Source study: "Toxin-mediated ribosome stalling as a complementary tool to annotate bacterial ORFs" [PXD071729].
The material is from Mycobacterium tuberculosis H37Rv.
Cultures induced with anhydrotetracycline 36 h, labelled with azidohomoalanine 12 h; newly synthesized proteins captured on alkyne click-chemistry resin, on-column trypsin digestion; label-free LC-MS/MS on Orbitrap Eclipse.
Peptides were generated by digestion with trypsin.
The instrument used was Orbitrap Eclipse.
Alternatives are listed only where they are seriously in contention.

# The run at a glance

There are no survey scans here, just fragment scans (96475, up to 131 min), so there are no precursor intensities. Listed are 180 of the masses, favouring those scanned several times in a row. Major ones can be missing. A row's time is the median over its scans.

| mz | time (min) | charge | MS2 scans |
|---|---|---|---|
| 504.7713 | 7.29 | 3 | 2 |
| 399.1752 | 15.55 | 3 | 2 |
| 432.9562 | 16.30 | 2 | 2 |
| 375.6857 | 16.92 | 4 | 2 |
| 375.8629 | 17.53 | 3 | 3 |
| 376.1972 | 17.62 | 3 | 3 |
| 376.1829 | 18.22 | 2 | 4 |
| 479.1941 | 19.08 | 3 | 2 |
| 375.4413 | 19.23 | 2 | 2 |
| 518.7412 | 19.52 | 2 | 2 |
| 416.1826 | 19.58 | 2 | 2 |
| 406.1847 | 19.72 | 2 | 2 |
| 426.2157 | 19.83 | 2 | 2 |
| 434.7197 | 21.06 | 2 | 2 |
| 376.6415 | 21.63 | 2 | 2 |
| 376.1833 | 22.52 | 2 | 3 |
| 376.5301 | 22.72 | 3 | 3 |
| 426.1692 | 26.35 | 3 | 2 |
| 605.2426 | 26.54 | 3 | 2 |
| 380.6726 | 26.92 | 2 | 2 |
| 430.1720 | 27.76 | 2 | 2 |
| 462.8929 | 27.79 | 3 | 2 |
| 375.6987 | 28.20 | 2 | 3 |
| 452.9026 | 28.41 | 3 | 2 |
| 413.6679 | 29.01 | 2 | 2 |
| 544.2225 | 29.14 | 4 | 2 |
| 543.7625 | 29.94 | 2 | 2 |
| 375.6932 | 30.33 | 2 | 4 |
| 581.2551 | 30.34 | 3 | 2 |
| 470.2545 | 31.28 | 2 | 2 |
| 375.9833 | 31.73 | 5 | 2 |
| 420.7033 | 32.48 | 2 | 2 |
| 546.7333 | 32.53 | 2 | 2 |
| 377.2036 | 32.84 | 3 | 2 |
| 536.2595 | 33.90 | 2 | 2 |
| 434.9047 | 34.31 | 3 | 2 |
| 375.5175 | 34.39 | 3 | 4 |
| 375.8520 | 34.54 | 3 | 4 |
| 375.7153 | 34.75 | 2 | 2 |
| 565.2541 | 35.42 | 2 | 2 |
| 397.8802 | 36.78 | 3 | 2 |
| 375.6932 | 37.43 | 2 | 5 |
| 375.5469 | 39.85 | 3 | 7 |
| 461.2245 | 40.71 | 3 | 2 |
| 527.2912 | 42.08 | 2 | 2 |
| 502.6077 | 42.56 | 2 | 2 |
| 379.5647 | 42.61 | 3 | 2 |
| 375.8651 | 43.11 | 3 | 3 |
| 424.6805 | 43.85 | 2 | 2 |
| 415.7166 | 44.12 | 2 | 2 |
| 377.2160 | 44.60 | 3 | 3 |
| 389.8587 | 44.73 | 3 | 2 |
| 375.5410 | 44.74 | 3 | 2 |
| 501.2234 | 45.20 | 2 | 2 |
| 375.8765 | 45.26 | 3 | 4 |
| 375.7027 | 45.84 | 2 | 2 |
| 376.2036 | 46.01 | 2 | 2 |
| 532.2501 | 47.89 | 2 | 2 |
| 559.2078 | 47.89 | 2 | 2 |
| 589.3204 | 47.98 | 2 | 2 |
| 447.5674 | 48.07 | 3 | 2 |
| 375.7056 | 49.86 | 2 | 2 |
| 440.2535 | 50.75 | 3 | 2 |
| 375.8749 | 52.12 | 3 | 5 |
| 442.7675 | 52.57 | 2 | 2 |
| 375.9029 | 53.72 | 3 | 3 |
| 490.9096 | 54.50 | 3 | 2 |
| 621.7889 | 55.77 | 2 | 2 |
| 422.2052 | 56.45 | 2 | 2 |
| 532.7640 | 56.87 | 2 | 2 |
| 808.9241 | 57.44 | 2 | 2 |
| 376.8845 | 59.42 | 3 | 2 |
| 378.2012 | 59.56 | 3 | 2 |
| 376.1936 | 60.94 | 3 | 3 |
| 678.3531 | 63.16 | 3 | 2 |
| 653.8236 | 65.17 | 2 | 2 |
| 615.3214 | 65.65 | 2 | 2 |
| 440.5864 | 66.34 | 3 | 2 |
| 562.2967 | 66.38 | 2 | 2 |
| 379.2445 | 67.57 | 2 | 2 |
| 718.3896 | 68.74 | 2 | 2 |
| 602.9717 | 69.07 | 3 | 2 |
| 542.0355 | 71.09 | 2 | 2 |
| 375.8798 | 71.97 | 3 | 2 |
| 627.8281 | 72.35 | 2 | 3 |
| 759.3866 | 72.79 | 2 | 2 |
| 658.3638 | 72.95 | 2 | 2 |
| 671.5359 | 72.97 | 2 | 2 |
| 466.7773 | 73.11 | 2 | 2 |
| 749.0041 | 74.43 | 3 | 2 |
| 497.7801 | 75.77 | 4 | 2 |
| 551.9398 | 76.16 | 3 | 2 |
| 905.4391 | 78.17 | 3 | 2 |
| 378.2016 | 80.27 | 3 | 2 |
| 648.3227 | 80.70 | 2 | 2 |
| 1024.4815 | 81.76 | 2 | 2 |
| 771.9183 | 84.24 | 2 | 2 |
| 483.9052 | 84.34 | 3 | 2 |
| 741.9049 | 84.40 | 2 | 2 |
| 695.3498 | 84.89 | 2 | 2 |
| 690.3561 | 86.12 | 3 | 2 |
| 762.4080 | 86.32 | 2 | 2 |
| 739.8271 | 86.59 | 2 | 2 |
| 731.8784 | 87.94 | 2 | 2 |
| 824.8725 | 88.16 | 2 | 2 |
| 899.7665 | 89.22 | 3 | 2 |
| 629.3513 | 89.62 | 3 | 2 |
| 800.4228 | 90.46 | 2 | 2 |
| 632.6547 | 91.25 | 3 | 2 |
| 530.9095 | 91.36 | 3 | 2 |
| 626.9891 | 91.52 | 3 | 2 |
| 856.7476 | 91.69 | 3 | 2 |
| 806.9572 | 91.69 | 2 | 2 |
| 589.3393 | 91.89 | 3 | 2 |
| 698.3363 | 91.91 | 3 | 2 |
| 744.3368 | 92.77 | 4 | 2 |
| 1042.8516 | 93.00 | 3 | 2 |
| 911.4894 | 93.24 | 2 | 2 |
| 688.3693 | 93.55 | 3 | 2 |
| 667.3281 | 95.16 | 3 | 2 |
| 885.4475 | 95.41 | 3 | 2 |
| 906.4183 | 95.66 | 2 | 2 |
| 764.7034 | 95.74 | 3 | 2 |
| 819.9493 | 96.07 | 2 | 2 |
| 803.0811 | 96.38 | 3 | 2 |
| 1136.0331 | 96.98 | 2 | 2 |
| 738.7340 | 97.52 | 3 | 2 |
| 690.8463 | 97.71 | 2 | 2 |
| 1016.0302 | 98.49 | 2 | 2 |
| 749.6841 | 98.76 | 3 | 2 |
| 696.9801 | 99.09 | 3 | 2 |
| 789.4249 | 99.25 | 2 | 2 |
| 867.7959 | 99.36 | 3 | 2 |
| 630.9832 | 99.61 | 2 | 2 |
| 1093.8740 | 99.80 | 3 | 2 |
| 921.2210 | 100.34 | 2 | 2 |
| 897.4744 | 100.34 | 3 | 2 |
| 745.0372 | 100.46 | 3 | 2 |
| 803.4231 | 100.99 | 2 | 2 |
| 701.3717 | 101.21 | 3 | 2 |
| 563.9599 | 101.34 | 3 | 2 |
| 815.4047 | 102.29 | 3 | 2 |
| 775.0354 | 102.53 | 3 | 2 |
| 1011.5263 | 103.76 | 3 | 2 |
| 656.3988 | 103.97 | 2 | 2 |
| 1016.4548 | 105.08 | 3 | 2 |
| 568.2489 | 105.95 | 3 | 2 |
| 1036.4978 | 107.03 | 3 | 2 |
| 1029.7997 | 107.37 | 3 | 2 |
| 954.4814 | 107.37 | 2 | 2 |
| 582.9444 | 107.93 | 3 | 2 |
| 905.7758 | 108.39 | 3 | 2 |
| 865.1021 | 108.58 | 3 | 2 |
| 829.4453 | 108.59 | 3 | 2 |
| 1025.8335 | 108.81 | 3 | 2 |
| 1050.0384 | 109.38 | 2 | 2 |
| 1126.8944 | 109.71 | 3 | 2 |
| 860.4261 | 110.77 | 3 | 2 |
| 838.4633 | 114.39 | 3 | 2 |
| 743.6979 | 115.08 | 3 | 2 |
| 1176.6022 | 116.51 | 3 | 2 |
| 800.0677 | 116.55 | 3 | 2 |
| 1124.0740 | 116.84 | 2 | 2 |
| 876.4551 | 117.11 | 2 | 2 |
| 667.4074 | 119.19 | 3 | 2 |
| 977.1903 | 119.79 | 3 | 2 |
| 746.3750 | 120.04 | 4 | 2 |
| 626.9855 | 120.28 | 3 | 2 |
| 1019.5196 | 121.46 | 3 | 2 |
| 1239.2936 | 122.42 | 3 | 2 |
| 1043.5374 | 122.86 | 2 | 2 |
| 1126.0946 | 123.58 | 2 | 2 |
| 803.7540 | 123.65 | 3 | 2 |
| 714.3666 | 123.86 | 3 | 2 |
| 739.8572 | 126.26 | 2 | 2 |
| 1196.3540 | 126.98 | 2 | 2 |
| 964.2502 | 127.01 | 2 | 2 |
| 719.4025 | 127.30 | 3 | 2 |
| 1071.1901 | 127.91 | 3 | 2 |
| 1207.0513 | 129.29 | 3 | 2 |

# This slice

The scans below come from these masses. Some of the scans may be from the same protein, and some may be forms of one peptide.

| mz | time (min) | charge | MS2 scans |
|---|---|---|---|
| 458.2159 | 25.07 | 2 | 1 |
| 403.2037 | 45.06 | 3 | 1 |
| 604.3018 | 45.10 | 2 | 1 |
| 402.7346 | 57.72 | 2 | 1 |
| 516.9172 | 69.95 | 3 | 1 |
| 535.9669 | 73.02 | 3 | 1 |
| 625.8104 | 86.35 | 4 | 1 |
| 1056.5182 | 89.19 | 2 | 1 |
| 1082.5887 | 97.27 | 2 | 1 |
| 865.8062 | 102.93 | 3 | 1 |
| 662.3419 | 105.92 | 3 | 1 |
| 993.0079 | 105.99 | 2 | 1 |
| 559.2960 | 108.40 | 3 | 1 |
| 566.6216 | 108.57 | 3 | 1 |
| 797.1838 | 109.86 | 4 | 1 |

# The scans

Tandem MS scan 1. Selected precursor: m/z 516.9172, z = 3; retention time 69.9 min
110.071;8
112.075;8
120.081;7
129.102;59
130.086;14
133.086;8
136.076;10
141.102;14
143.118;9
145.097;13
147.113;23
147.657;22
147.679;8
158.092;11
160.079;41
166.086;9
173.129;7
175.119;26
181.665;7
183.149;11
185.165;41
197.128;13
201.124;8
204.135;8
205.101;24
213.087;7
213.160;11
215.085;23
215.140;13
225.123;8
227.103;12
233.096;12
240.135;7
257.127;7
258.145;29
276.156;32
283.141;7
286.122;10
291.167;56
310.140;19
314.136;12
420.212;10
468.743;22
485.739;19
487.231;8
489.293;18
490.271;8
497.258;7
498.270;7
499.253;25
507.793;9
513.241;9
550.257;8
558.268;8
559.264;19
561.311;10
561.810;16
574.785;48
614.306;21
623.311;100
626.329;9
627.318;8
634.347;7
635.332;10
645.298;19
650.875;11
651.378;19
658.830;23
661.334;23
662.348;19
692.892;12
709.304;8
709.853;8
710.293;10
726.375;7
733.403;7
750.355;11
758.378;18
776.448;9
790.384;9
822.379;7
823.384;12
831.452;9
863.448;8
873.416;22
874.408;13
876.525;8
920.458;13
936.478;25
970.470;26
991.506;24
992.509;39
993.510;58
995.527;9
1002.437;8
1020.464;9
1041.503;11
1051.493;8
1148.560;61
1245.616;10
Possible identities:
* MTAPPDLREFDEK (0.99)
Fragment assignments: {"imm(F)": 120.081, "y1-H2O": 129.102, "y1-NH3": 130.086, "y1": 147.113, "a2": 205.101, "b2-H2O": 215.085, "b2": 233.096, "y2-H2O": 258.145, "y2": 276.156, "b3-H2O": 286.122, "int(PPD)": 310.140, "y7++": 468.743, "y9++": 574.785, "y10-H2O++": 614.306, "y10++": 623.311, "y11++": 658.830, "y7": 936.478, "y9": 1148.560, "y10": 1245.616}

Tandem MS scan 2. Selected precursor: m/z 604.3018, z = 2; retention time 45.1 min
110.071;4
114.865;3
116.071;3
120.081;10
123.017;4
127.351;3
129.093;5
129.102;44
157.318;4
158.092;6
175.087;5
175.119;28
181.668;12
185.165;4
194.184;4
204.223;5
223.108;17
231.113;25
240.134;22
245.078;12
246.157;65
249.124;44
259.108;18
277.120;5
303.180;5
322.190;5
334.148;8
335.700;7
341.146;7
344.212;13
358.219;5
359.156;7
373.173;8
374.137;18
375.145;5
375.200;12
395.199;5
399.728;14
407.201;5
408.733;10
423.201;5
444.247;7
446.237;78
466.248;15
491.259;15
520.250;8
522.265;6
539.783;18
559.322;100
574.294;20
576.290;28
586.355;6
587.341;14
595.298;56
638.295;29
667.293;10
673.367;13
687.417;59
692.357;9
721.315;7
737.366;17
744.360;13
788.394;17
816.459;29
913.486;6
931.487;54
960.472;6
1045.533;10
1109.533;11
Possible identities:
* EFDEKIAEAR (0.99)
Fragment assignments: {"imm(F)": 120.081, "y1-NH3": 158.092, "y1": 175.119, "int(DE)": 245.078, "y2": 246.157, "a2": 249.124, "b2-H2O": 259.108, "b2": 277.120, "y6-NH3++": 335.700, "y6++": 344.212, "b6-NH3++": 373.173, "b3-H2O": 374.137, "y3": 375.200, "y7-H2O++": 399.728, "y7++": 408.733, "y4": 446.237, "y8++": 466.248, "y9++": 539.783, "y5": 559.322, "parent-H2O++": 595.298, "y6": 687.417, "b6-H2O": 744.360, "y7": 816.459, "y8": 931.487}
Probably mixed in: VGSDLVM[Oxidation]SASAR, 2+, precursor 604.80. Ions: b4 359.156, y5 491.259, y6 638.295, y7 737.366, y11 1109.533

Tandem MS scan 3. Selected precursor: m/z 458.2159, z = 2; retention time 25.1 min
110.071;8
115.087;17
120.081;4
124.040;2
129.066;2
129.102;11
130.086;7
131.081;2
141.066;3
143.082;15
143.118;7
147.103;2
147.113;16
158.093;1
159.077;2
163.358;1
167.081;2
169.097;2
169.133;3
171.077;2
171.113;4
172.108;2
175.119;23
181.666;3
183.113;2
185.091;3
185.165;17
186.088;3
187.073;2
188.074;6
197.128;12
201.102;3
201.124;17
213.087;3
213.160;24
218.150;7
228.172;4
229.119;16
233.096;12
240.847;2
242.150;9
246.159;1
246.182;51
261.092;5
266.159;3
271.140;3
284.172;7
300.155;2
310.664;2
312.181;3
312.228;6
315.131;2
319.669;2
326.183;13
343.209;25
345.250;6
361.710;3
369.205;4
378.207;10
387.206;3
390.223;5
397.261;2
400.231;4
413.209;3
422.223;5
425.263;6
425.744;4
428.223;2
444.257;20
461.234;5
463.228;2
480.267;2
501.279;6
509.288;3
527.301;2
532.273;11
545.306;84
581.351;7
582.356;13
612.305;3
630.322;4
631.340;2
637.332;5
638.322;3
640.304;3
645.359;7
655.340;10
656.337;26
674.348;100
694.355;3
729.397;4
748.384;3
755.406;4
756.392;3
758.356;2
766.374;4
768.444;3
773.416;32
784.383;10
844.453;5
Possible identities:
* MEEELHK (0.90)
Fragment assignments: {"imm(H)": 110.071, "y1-H2O": 129.102, "y1-NH3": 130.086, "y1": 147.113, "a2": 233.096, "b2": 261.092, "y2-H2O": 266.159, "y2": 284.172, "y3": 397.261, "y5-H2O": 637.332, "y5-NH3": 638.322, "y5": 655.340, "y6-H2O": 766.374, "y6": 784.383}
Probably mixed in: AAQIAGADAK, 2+, precursor 458.25. Ions: b2 143.082, y2 218.150, b3 271.140, y5 461.234, y6 532.273, y7 645.359, y8 773.416, y9 844.453

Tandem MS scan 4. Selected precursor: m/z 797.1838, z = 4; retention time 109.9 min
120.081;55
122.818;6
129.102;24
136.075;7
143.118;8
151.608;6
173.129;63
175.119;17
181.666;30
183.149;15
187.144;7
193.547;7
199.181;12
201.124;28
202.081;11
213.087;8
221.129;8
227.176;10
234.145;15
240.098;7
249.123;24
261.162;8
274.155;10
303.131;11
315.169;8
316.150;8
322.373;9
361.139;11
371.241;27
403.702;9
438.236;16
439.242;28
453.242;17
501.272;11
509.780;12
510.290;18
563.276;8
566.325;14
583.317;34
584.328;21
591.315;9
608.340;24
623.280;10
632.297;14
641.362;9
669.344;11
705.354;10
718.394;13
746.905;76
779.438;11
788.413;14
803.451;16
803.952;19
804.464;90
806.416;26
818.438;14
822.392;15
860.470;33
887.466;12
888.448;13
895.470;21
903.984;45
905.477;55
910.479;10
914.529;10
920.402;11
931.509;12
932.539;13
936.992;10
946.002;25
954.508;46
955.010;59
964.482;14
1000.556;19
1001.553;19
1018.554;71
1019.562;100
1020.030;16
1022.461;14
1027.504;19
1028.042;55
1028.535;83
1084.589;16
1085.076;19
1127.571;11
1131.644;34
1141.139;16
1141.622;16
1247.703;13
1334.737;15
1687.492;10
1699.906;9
Possible identities:
* TVDFKNTVLIFTSNLGTSDISKPVGLGFSK (0.99)
Fragment assignments: {"imm(F)": 120.081, "y1-H2O": 129.102, "a2": 173.129, "int(LI-CO)": 199.181, "b2": 201.124, "int(SN)": 202.081, "int(FT-CO)": 221.129, "int(LI)": 227.176, "y2": 234.145, "int(FT)": 249.123, "int(IF)": 261.162, "int(TSN)": 303.131, "int(NTV)": 315.169, "b3": 316.150, "int(GTSD)": 361.139, "b7++": 403.702, "y4": 438.236, "b8++": 453.242, "b9-NH3++": 501.272, "b9++": 509.780, "b10++": 566.325, "b5": 591.315, "y6": 608.340, "b6": 705.354, "y14++": 718.394, "y15++": 746.905, "y16++": 803.451, "y16++ iso1": 803.952, "y8": 804.464, "b7": 806.416, "y17++": 860.470, "b8-H2O": 887.466, "b8-NH3": 888.448, "y18-NH3++": 895.470, "y18++": 903.984, "b8": 905.477, "y19-NH3++": 946.002, "y19++": 954.508, "y19++ iso1": 955.010, "b9-H2O": 1000.556, "b9-H2O iso1": 1001.553, "b9": 1018.554, "y20++": 1028.042, "y20++ iso1": 1028.535, "y21++": 1084.589, "b21++": 1127.571, "b10": 1131.644, "y22++": 1141.139, "y12": 1247.703, "y13": 1334.737}

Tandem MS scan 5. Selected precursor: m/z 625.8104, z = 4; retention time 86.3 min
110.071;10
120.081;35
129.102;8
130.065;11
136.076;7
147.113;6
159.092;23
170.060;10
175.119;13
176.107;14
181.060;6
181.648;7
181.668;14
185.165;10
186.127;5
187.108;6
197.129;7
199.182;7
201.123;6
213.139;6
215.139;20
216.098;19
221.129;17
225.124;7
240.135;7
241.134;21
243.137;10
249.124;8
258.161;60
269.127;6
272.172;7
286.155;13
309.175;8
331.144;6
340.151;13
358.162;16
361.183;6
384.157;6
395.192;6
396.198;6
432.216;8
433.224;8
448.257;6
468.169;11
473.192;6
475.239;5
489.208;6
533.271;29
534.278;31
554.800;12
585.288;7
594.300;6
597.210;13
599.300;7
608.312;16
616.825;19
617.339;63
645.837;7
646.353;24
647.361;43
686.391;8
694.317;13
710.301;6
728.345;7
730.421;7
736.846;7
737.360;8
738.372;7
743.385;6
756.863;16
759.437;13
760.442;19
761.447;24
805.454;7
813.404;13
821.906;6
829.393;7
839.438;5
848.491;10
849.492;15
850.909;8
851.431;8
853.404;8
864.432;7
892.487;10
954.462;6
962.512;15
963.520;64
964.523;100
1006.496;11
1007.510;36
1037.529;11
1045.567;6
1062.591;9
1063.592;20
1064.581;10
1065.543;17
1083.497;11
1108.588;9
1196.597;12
Possible identities:
* SQVEEIIGQGQQAPSGHIPFTPR with an aluminium ion in place of three protons (+23.958 Da) (unlocalised) (0.40)
Fragment assignments: {"imm(H)": 110.071, "imm(F)": 120.081, "y1": 175.119, "b2": 216.098, "y2": 272.172, "y5++": 309.175, "b4": 468.169, "y10++": 554.800, "b5": 597.210, "y5": 617.339, "y12-NH3++": 645.837, "b6": 710.301, "y6": 730.421, "y14-NH3++": 738.372, "y10": 1108.588}

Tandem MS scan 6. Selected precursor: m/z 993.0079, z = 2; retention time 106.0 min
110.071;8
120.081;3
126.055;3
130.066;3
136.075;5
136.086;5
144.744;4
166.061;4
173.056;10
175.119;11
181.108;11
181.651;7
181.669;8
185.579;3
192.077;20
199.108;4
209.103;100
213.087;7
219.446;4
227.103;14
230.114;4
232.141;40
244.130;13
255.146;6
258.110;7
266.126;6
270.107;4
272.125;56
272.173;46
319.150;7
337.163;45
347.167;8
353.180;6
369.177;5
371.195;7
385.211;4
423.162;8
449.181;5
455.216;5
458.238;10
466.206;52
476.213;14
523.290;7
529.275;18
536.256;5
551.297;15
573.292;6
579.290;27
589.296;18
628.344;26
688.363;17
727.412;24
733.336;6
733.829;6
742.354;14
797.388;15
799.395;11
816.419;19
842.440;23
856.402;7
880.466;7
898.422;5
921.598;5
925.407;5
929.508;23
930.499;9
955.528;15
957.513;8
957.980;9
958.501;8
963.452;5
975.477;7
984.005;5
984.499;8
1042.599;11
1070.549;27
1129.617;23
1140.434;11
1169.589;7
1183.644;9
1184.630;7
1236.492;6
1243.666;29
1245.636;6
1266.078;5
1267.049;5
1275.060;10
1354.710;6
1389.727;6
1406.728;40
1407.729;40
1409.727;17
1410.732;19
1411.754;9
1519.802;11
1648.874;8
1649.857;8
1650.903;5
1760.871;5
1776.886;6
Possible identities:
* AHQEIYNSLLQVLEDGR (0.99)
Fragment assignments: {"imm(H)": 110.071, "imm(Y)": 136.075, "int(DG)": 173.056, "y1": 175.119, "a2": 181.108, "b2": 209.103, "int(QE-CO)": 230.114, "y2": 232.141, "int(QE)": 258.110, "int(HQ)": 266.126, "b3-H2O": 319.150, "b3": 337.163, "y3": 347.167, "int(QEI-H2O)": 353.180, "int(QEI)": 371.195, "b4-NH3": 449.181, "b4": 466.206, "y4": 476.213, "a5": 551.297, "b5": 579.290, "y5": 589.296, "y6": 688.363, "b6": 742.354, "y7-NH3": 799.395, "y7": 816.419, "b7": 856.402, "b8-H2O": 925.407, "y8": 929.508, "parent-H2O++": 984.005, "parent-NH3++": 984.499, "y9": 1042.599, "y10": 1129.617, "b10": 1169.589, "y11": 1243.666, "y12": 1406.728, "y12 iso1": 1407.729, "y13": 1519.802, "y14": 1648.874}

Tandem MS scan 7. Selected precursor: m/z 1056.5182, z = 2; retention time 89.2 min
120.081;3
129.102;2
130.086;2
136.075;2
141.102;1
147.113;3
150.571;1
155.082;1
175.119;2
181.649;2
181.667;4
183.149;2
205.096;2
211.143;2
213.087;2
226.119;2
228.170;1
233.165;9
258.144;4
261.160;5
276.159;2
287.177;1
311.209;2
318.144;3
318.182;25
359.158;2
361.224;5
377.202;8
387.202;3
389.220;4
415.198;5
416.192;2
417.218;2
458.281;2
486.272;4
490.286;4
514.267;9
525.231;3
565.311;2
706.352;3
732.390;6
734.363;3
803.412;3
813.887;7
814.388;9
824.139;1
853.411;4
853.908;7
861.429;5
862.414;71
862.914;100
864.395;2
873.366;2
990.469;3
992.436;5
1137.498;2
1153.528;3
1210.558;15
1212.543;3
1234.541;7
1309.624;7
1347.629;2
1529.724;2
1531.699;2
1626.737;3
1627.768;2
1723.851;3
Possible identities:
* LFGAPPGYVGYEEGGQLTEK (0.99)
Fragment assignments: {"imm(F)": 120.081, "y1-H2O": 129.102, "y1-NH3": 130.086, "imm(Y)": 136.075, "y1": 147.113, "int(PG)": 155.082, "int(FG)": 205.096, "int(GAP)": 226.119, "a2": 233.165, "y2-H2O": 258.144, "b2": 261.160, "y2": 276.159, "int(PGY)": 318.144, "b3": 318.182, "a4": 361.224, "y3": 377.202, "b4": 389.220, "int(PPGY)": 415.198, "b5": 486.272, "y4": 490.286, "int(PPGYV)": 514.267, "b6-H2O": 565.311, "y7": 732.390, "b8": 803.412, "y15++": 813.887, "y15++ iso1": 814.388, "y16-H2O++": 853.411, "y16-NH3++": 853.908, "y8": 861.429, "y16++": 862.414, "y16++ iso1": 862.914, "y9": 990.469, "y10": 1153.528, "y11": 1210.558, "y12": 1309.624, "y14": 1529.724, "y15": 1626.737, "y16": 1723.851}

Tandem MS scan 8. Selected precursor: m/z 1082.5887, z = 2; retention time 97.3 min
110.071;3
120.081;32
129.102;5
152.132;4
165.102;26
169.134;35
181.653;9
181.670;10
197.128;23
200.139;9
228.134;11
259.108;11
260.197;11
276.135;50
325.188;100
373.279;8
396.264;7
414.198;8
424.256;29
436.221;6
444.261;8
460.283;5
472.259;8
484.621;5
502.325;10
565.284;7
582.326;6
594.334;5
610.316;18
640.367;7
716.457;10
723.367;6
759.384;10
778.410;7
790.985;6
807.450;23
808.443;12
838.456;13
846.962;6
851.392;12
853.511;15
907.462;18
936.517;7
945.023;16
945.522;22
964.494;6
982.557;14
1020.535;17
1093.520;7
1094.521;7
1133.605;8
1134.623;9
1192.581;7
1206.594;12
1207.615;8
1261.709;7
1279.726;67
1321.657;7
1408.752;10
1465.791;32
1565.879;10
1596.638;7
Possible identities:
* FQPVQVGEPTVEHTIEILK (0.99)
Fragment assignments: {"imm(H)": 110.071, "imm(F)": 120.081, "y1-H2O": 129.102, "b2-NH3": 259.108, "y2": 260.197, "b2": 276.135, "int(QPV)": 325.188, "y3": 373.279, "int(QVGE)": 414.198, "int(PVQV)": 424.256, "a4": 444.261, "b4": 472.259, "y4": 502.325, "int(PVQVGE)": 610.316, "y11++": 640.367, "y6": 716.457, "y15-NH3++": 838.456, "y15++": 846.962, "y7": 853.511, "y17-NH3++": 936.517, "y17++": 945.023, "y17++ iso1": 945.522, "b9-H2O": 964.494, "y8": 982.557, "y11-H2O": 1261.709, "y11": 1279.726, "y13": 1465.791}

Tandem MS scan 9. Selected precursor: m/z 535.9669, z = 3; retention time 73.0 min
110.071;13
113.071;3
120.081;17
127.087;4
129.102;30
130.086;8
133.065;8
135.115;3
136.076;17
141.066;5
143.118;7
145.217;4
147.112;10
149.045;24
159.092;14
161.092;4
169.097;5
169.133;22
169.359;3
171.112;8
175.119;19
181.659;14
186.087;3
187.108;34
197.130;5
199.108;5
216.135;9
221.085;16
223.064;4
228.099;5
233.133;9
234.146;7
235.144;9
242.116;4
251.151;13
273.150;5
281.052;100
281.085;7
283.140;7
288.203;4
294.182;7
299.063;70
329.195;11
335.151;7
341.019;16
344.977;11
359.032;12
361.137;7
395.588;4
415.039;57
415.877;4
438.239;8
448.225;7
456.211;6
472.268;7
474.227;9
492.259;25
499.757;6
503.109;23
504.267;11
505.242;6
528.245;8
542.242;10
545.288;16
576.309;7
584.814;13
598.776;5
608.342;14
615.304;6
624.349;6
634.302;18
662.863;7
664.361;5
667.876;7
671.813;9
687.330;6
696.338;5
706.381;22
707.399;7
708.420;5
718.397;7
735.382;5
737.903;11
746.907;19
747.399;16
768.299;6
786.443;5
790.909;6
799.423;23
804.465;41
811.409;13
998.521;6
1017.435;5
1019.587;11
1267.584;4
Relative to scan 4, this peptide measures about 1579.83 Da lighter. The peaks in common include scan 4's y2, y4, y6, y8, y14++ and y15++.
Possible identities:
* LGTSDISKPVGLGFSK (0.99)
Fragment assignments: {"imm(F)": 120.081, "y1-H2O": 129.102, "y1-NH3": 130.086, "a2": 143.118, "y1": 147.112, "b2": 171.112, "y2-H2O": 216.135, "y2": 234.146, "y4": 438.239, "b5-H2O": 456.211, "b5": 474.227, "b12-NH3++": 576.309, "y6": 608.342, "y12++": 624.349, "y13++": 667.876, "y7": 707.399, "y14++": 718.397, "y15-H2O++": 737.903, "y15++": 746.907, "y8-H2O": 786.443, "y8": 804.465, "y10": 1019.587}

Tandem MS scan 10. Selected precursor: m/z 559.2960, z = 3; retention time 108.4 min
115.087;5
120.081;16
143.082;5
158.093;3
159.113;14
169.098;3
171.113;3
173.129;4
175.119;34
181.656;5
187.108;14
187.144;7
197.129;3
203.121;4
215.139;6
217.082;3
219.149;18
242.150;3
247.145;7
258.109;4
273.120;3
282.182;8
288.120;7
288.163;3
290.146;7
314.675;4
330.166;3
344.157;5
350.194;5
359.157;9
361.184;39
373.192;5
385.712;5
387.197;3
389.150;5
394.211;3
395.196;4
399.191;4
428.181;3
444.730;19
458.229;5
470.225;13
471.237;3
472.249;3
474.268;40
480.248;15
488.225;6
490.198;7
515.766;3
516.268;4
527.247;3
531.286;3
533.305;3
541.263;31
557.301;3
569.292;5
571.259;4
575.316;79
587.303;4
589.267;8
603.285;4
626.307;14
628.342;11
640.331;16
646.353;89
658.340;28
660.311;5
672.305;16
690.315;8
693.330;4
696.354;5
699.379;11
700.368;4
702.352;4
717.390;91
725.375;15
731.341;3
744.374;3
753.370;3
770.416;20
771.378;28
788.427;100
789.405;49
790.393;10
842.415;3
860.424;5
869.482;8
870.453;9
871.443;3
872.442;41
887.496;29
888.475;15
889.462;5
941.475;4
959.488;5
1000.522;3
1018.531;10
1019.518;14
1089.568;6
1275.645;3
Possible identities:
* VSITDAAMVAAATLADR (0.99)
Fragment assignments: {"int(AA-CO)": 115.087, "int(AA)": 143.082, "y1-NH3": 158.093, "a2": 159.113, "b2-H2O": 169.098, "int(VA)": 171.113, "y1": 175.119, "b2": 187.108, "int(IT-CO)": 187.144, "int(IT-H2O)": 197.129, "int(IT)": 215.139, "int(TD)": 217.082, "int(VAA)": 242.150, "int(DAA)": 258.109, "y2-NH3": 273.120, "b3-H2O": 282.182, "int(TDA)": 288.120, "y5++": 288.163, "y2": 290.146, "y6-H2O++": 314.675, "int(ITD)": 330.166, "y3-NH3": 344.157, "y7-H2O++": 350.194, "int(TDAA)": 359.157, "y3": 361.184, "int(AAMV)": 373.192, "y8-H2O++": 385.712, "int(DAAM)": 389.150, "y4": 474.268, "b5": 516.268, "y5-H2O": 557.301, "b6-H2O": 569.292, "y5": 575.316, "b6": 587.303, "y6-H2O": 628.342, "b7-H2O": 640.331, "y6": 646.353, "b7": 658.340, "y7-H2O": 699.379, "y7-NH3": 700.368, "y7": 717.390, "y8-H2O": 770.416, "b8-H2O": 771.378, "y8": 788.427, "y9-H2O": 869.482, "y9": 887.496, "b10-H2O": 941.475, "b10": 959.488, "y10-H2O": 1000.522, "y10": 1018.531, "y11": 1089.568, "y13": 1275.645}

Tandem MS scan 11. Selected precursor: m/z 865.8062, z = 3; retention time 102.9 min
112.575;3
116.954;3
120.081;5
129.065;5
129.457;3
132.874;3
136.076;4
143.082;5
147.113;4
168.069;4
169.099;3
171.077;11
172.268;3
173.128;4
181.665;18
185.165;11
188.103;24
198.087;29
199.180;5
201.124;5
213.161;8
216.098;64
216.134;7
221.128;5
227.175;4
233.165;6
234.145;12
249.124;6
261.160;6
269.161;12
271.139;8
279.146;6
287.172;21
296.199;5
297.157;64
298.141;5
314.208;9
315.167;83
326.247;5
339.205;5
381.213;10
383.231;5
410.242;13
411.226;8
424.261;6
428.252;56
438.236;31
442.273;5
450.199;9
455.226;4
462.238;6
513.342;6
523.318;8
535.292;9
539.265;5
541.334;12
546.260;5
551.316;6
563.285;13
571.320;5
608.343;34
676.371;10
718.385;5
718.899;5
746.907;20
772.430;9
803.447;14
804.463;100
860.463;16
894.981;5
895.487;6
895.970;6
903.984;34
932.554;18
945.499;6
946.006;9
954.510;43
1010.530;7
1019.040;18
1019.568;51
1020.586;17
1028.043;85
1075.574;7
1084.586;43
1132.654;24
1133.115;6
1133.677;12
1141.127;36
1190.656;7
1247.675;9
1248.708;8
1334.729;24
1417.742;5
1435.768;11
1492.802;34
Compared with scan 4, this peptide measures about 590.31 Da lighter. Recurring here: scan 4's y15++, y16++, y17++, y18++, y19++, y20++, y21++ and y22++. Shifted by that mass: scan 4's b8 to 315.167 (b3 here), b9 to 428.252 (b4 here), b10 to 541.334 (b5 here).
Possible identities:
* NTVLIFTSNLGTSDISKPVGLGFSK (0.99)
Fragment assignments: {"imm(F)": 120.081, "y1": 147.113, "int(TV-CO)": 173.128, "int(VL-CO)": 185.165, "a2": 188.103, "b2-H2O": 198.087, "int(LI-CO)": 199.180, "int(TV)": 201.124, "int(VL)": 213.161, "b2": 216.098, "y2-H2O": 216.134, "int(FT-CO)": 221.128, "int(LI)": 227.175, "int(IF-CO)": 233.165, "y2": 234.145, "int(FT)": 249.124, "int(IF)": 261.160, "a3": 287.172, "int(TVL-H2O)": 296.199, "b3-H2O": 297.157, "b3-NH3": 298.141, "int(TVL)": 314.208, "b3": 315.167, "y3": 381.213, "b4-H2O": 410.242, "b4-NH3": 411.226, "b4": 428.252, "y4": 438.236, "int(FTSN)": 450.199, "a5": 513.342, "b5-H2O": 523.318, "b5": 541.334, "y5": 551.316, "int(PVGLGF)": 571.320, "y6": 608.343, "y14++": 718.385, "y15++": 746.907, "b7-NH3": 772.430, "y16++": 803.447, "y8": 804.463, "y17++": 860.463, "y18-H2O++": 894.981, "y18-H2O++ iso1": 895.487, "y18++": 903.984, "y9": 932.554, "y19-H2O++": 945.499, "y19-NH3++": 946.006, "y19++": 954.510, "y20-H2O++": 1019.040, "y20++": 1028.043, "y21-H2O++": 1075.574, "y21++": 1084.586, "y22++": 1141.127, "y23++": 1190.656, "y13": 1334.729, "y14": 1435.768, "y15": 1492.802}

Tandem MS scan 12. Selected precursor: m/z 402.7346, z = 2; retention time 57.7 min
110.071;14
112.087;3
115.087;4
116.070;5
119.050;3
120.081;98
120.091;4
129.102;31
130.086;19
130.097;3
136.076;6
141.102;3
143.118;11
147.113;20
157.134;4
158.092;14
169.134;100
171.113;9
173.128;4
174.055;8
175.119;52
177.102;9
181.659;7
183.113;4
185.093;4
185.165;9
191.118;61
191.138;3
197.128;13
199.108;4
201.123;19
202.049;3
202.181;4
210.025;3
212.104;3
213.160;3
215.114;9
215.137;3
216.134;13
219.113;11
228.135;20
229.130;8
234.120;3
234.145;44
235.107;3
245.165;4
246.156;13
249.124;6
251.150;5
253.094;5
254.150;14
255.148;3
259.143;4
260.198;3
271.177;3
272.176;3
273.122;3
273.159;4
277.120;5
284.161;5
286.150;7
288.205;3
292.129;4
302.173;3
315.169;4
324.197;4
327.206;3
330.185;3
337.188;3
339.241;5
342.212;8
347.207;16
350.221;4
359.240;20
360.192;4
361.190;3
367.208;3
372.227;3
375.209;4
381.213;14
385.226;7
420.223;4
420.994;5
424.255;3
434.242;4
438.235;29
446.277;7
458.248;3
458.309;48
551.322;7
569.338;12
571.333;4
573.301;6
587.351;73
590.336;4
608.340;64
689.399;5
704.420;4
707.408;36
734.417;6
Relative to scan 9, the neutral mass is about 801.42 Da lighter. The peaks in common include that scan's y1, y2, y4, y6 and y7.
Possible identities:
* PVGLGFSK (0.99)
Fragment assignments: {"imm(F)": 120.081, "y1-H2O": 129.102, "y1-NH3": 130.086, "int(GL-CO)": 143.118, "y1": 147.113, "a2": 169.134, "int(GL)": 171.113, "b2": 197.128, "y2-H2O": 216.134, "int(GLG)": 228.135, "y2": 234.145, "int(FS)": 235.107, "b3": 254.150, "int(GFS)": 292.129, "y3": 381.213, "y4-H2O": 420.223, "b5": 424.255, "y4": 438.235, "y5": 551.322, "y6-H2O": 590.336, "y6": 608.340, "y7-H2O": 689.399, "y7": 707.408}

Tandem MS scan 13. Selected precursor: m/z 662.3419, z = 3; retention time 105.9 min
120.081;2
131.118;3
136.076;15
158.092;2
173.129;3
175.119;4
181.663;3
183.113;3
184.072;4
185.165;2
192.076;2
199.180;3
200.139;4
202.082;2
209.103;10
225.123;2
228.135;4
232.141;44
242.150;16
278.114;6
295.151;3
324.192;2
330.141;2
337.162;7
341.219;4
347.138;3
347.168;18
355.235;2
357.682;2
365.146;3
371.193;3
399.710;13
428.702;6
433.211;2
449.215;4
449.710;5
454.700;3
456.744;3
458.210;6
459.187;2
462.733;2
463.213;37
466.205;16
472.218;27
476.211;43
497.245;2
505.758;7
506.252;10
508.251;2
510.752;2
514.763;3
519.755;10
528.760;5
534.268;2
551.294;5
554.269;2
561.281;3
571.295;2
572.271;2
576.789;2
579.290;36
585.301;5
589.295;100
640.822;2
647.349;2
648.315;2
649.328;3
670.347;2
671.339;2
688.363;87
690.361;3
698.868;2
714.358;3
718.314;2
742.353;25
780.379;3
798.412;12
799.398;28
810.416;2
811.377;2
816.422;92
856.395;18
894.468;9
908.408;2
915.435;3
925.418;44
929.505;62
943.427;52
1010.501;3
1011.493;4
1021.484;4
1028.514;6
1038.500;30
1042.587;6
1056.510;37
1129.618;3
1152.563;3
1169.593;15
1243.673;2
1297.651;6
Same neutral mass as scan 6, in a different charge state and at about the same time. Shared peaks include that scan's y4, y5, y6, y7, y8, y9, y10 and y11.
Possible identities:
* AHQEIYNSLLQVLEDGR (0.99)
Fragment assignments: {"imm(Y)": 136.076, "y1-NH3": 158.092, "y1": 175.119, "int(NS-H2O)": 184.072, "int(QV-CO)": 200.139, "int(NS)": 202.082, "b2": 209.103, "int(QV)": 228.135, "y2": 232.141, "int(LQ)": 242.150, "int(YN)": 278.114, "y5++": 295.151, "y3-NH3": 330.141, "b3": 337.162, "int(LQV)": 341.219, "int(YNS-H2O)": 347.138, "y3": 347.168, "int(LLQ)": 355.235, "int(YNS)": 365.146, "int(QEI)": 371.193, "y7-H2O++": 399.710, "b7++": 428.702, "y8-NH3++": 456.744, "y4-NH3": 459.187, "b8-H2O++": 463.213, "b4": 466.205, "b8++": 472.218, "y4": 476.211, "int(HQEI)": 508.251, "b9-H2O++": 519.755, "b9++": 528.760, "a5": 551.294, "b5-H2O": 561.281, "y5-NH3": 572.271, "b10-NH3++": 576.789, "b5": 579.290, "b10++": 585.301, "y5": 589.295, "b11-NH3++": 640.822, "b11++": 649.328, "y6-H2O": 670.347, "y6-NH3": 671.339, "y6": 688.363, "b12++": 698.868, "a6": 714.358, "b6": 742.353, "y7-H2O": 798.412, "y7-NH3": 799.398, "y7": 816.422, "b7": 856.395, "a8": 915.435, "b8-H2O": 925.418, "y8": 929.505, "b8": 943.427, "a9": 1028.514, "b9-H2O": 1038.500, "y9": 1042.587, "b9": 1056.510, "y10": 1129.618, "b10-NH3": 1152.563, "b10": 1169.593, "y11": 1243.673, "b11": 1297.651}

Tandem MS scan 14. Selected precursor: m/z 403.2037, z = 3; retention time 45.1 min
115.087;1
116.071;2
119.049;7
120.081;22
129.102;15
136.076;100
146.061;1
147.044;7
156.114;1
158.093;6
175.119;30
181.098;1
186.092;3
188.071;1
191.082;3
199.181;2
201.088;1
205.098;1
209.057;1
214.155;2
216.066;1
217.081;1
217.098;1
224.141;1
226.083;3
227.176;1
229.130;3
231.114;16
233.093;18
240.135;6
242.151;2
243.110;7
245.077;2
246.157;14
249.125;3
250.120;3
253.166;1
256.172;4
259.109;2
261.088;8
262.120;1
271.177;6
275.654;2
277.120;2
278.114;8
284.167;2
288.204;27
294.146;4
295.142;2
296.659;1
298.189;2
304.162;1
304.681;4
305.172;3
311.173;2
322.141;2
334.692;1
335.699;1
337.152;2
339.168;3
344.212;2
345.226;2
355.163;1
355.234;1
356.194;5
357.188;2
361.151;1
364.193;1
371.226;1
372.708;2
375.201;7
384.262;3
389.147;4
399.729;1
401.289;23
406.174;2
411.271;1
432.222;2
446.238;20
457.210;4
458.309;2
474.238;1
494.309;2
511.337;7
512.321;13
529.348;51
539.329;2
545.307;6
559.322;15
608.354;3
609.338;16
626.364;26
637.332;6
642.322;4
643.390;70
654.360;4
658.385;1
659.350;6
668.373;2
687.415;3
Same neutral mass as scan 2, in a different charge state and at about the same time. Shared peaks include that scan's b2, y1, y2, y3, y4, y5, y6 and y6++.
Possible identities:
* EFDEKIAEAR (0.99)
Fragment assignments: {"imm(F)": 120.081, "y1-NH3": 158.093, "y1": 175.119, "y2-NH3": 229.130, "y2": 246.157, "a2": 249.125, "b2-H2O": 259.109, "b2": 277.120, "y6-NH3++": 335.699, "y6++": 344.212, "y3-H2O": 357.188, "y3": 375.201, "y7-H2O++": 399.729, "y4": 446.238, "y5": 559.322, "y6": 687.415}

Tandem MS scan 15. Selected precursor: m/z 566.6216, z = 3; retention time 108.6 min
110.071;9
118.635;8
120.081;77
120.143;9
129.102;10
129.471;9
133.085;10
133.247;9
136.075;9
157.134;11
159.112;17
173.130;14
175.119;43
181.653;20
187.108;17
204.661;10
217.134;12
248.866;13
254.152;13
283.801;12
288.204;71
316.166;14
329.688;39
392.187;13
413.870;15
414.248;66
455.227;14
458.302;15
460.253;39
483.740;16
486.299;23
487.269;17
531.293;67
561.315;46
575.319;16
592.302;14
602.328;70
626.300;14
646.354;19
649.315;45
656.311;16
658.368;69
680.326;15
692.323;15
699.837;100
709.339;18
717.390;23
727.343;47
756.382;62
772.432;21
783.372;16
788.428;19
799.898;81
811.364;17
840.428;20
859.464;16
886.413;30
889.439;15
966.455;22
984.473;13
Compared with scan 10, the neutral mass is about 21.98 Da heavier. Shared peaks include scan 10's b2, y1, y5, y6, y7 and y8. Moved by the same mass: that scan's b7 to 680.326.
Possible identities:
* VSITDAAMVAAATLADR and a sodium ion in place of a proton (+21.982 Da), position not fixed by the fragments (0.90)
Fragment assignments: {"a2": 159.112, "y1": 175.119, "b2": 187.108, "y5": 575.319, "y6": 646.354, "y13++": 649.315, "b7": 680.326, "y14++": 699.837, "y7": 717.390, "y15++": 756.382, "a8": 783.372, "y8": 788.428, "y16++": 799.898, "b8": 811.364}

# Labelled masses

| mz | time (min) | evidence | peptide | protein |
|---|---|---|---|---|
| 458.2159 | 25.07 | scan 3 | MEEELHK | clpC1 |
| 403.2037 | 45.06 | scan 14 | EFDEKIAEAR | clpC1 |
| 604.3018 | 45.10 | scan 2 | EFDEKIAEAR | clpC1 |
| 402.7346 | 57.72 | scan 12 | PVGLGFSK | clpC1 |
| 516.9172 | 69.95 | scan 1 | MTAPPDLREFDEK | clpC1 |
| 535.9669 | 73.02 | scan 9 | LGTSDISKPVGLGFSK | clpC1 |
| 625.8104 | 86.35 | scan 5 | SQVEEIIGQGQQAPSGHIPFTPR, carrying an aluminium ion in place of three protons (+23.958 Da) at an undetermined site (only a guess) | clpC1, if the peptide is right |
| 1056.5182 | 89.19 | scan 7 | LFGAPPGYVGYEEGGQLTEK | clpC1 |
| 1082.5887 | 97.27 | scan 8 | FQPVQVGEPTVEHTIEILK | clpC1 |
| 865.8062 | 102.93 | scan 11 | NTVLIFTSNLGTSDISKPVGLGFSK | clpC1 |
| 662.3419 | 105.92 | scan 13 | AHQEIYNSLLQVLEDGR | clpC1 |
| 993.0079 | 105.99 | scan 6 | AHQEIYNSLLQVLEDGR | clpC1 |
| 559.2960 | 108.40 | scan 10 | VSITDAAMVAAATLADR | clpC1 |
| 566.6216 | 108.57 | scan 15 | VSITDAAMVAAATLADR with a sodium ion in place of a proton (+21.982 Da) (unlocalised) | clpC1 |
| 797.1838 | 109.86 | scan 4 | TVDFKNTVLIFTSNLGTSDISKPVGLGFSK | clpC1 |

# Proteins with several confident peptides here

- Scans 1, 2, 3, 4, 6, 7, 8, 9, 10, 11, 12, 13, 14 and 15: 11 peptides of ATP-dependent Clp protease ATP-binding subunit ClpC1 (clpC1, P9WPC9). These scans cover residues 342-360, 372-388, 415-432, 510-516, 594-613, 630-646 and 654-683 of its 848 residues. Scan 5 may belong here too.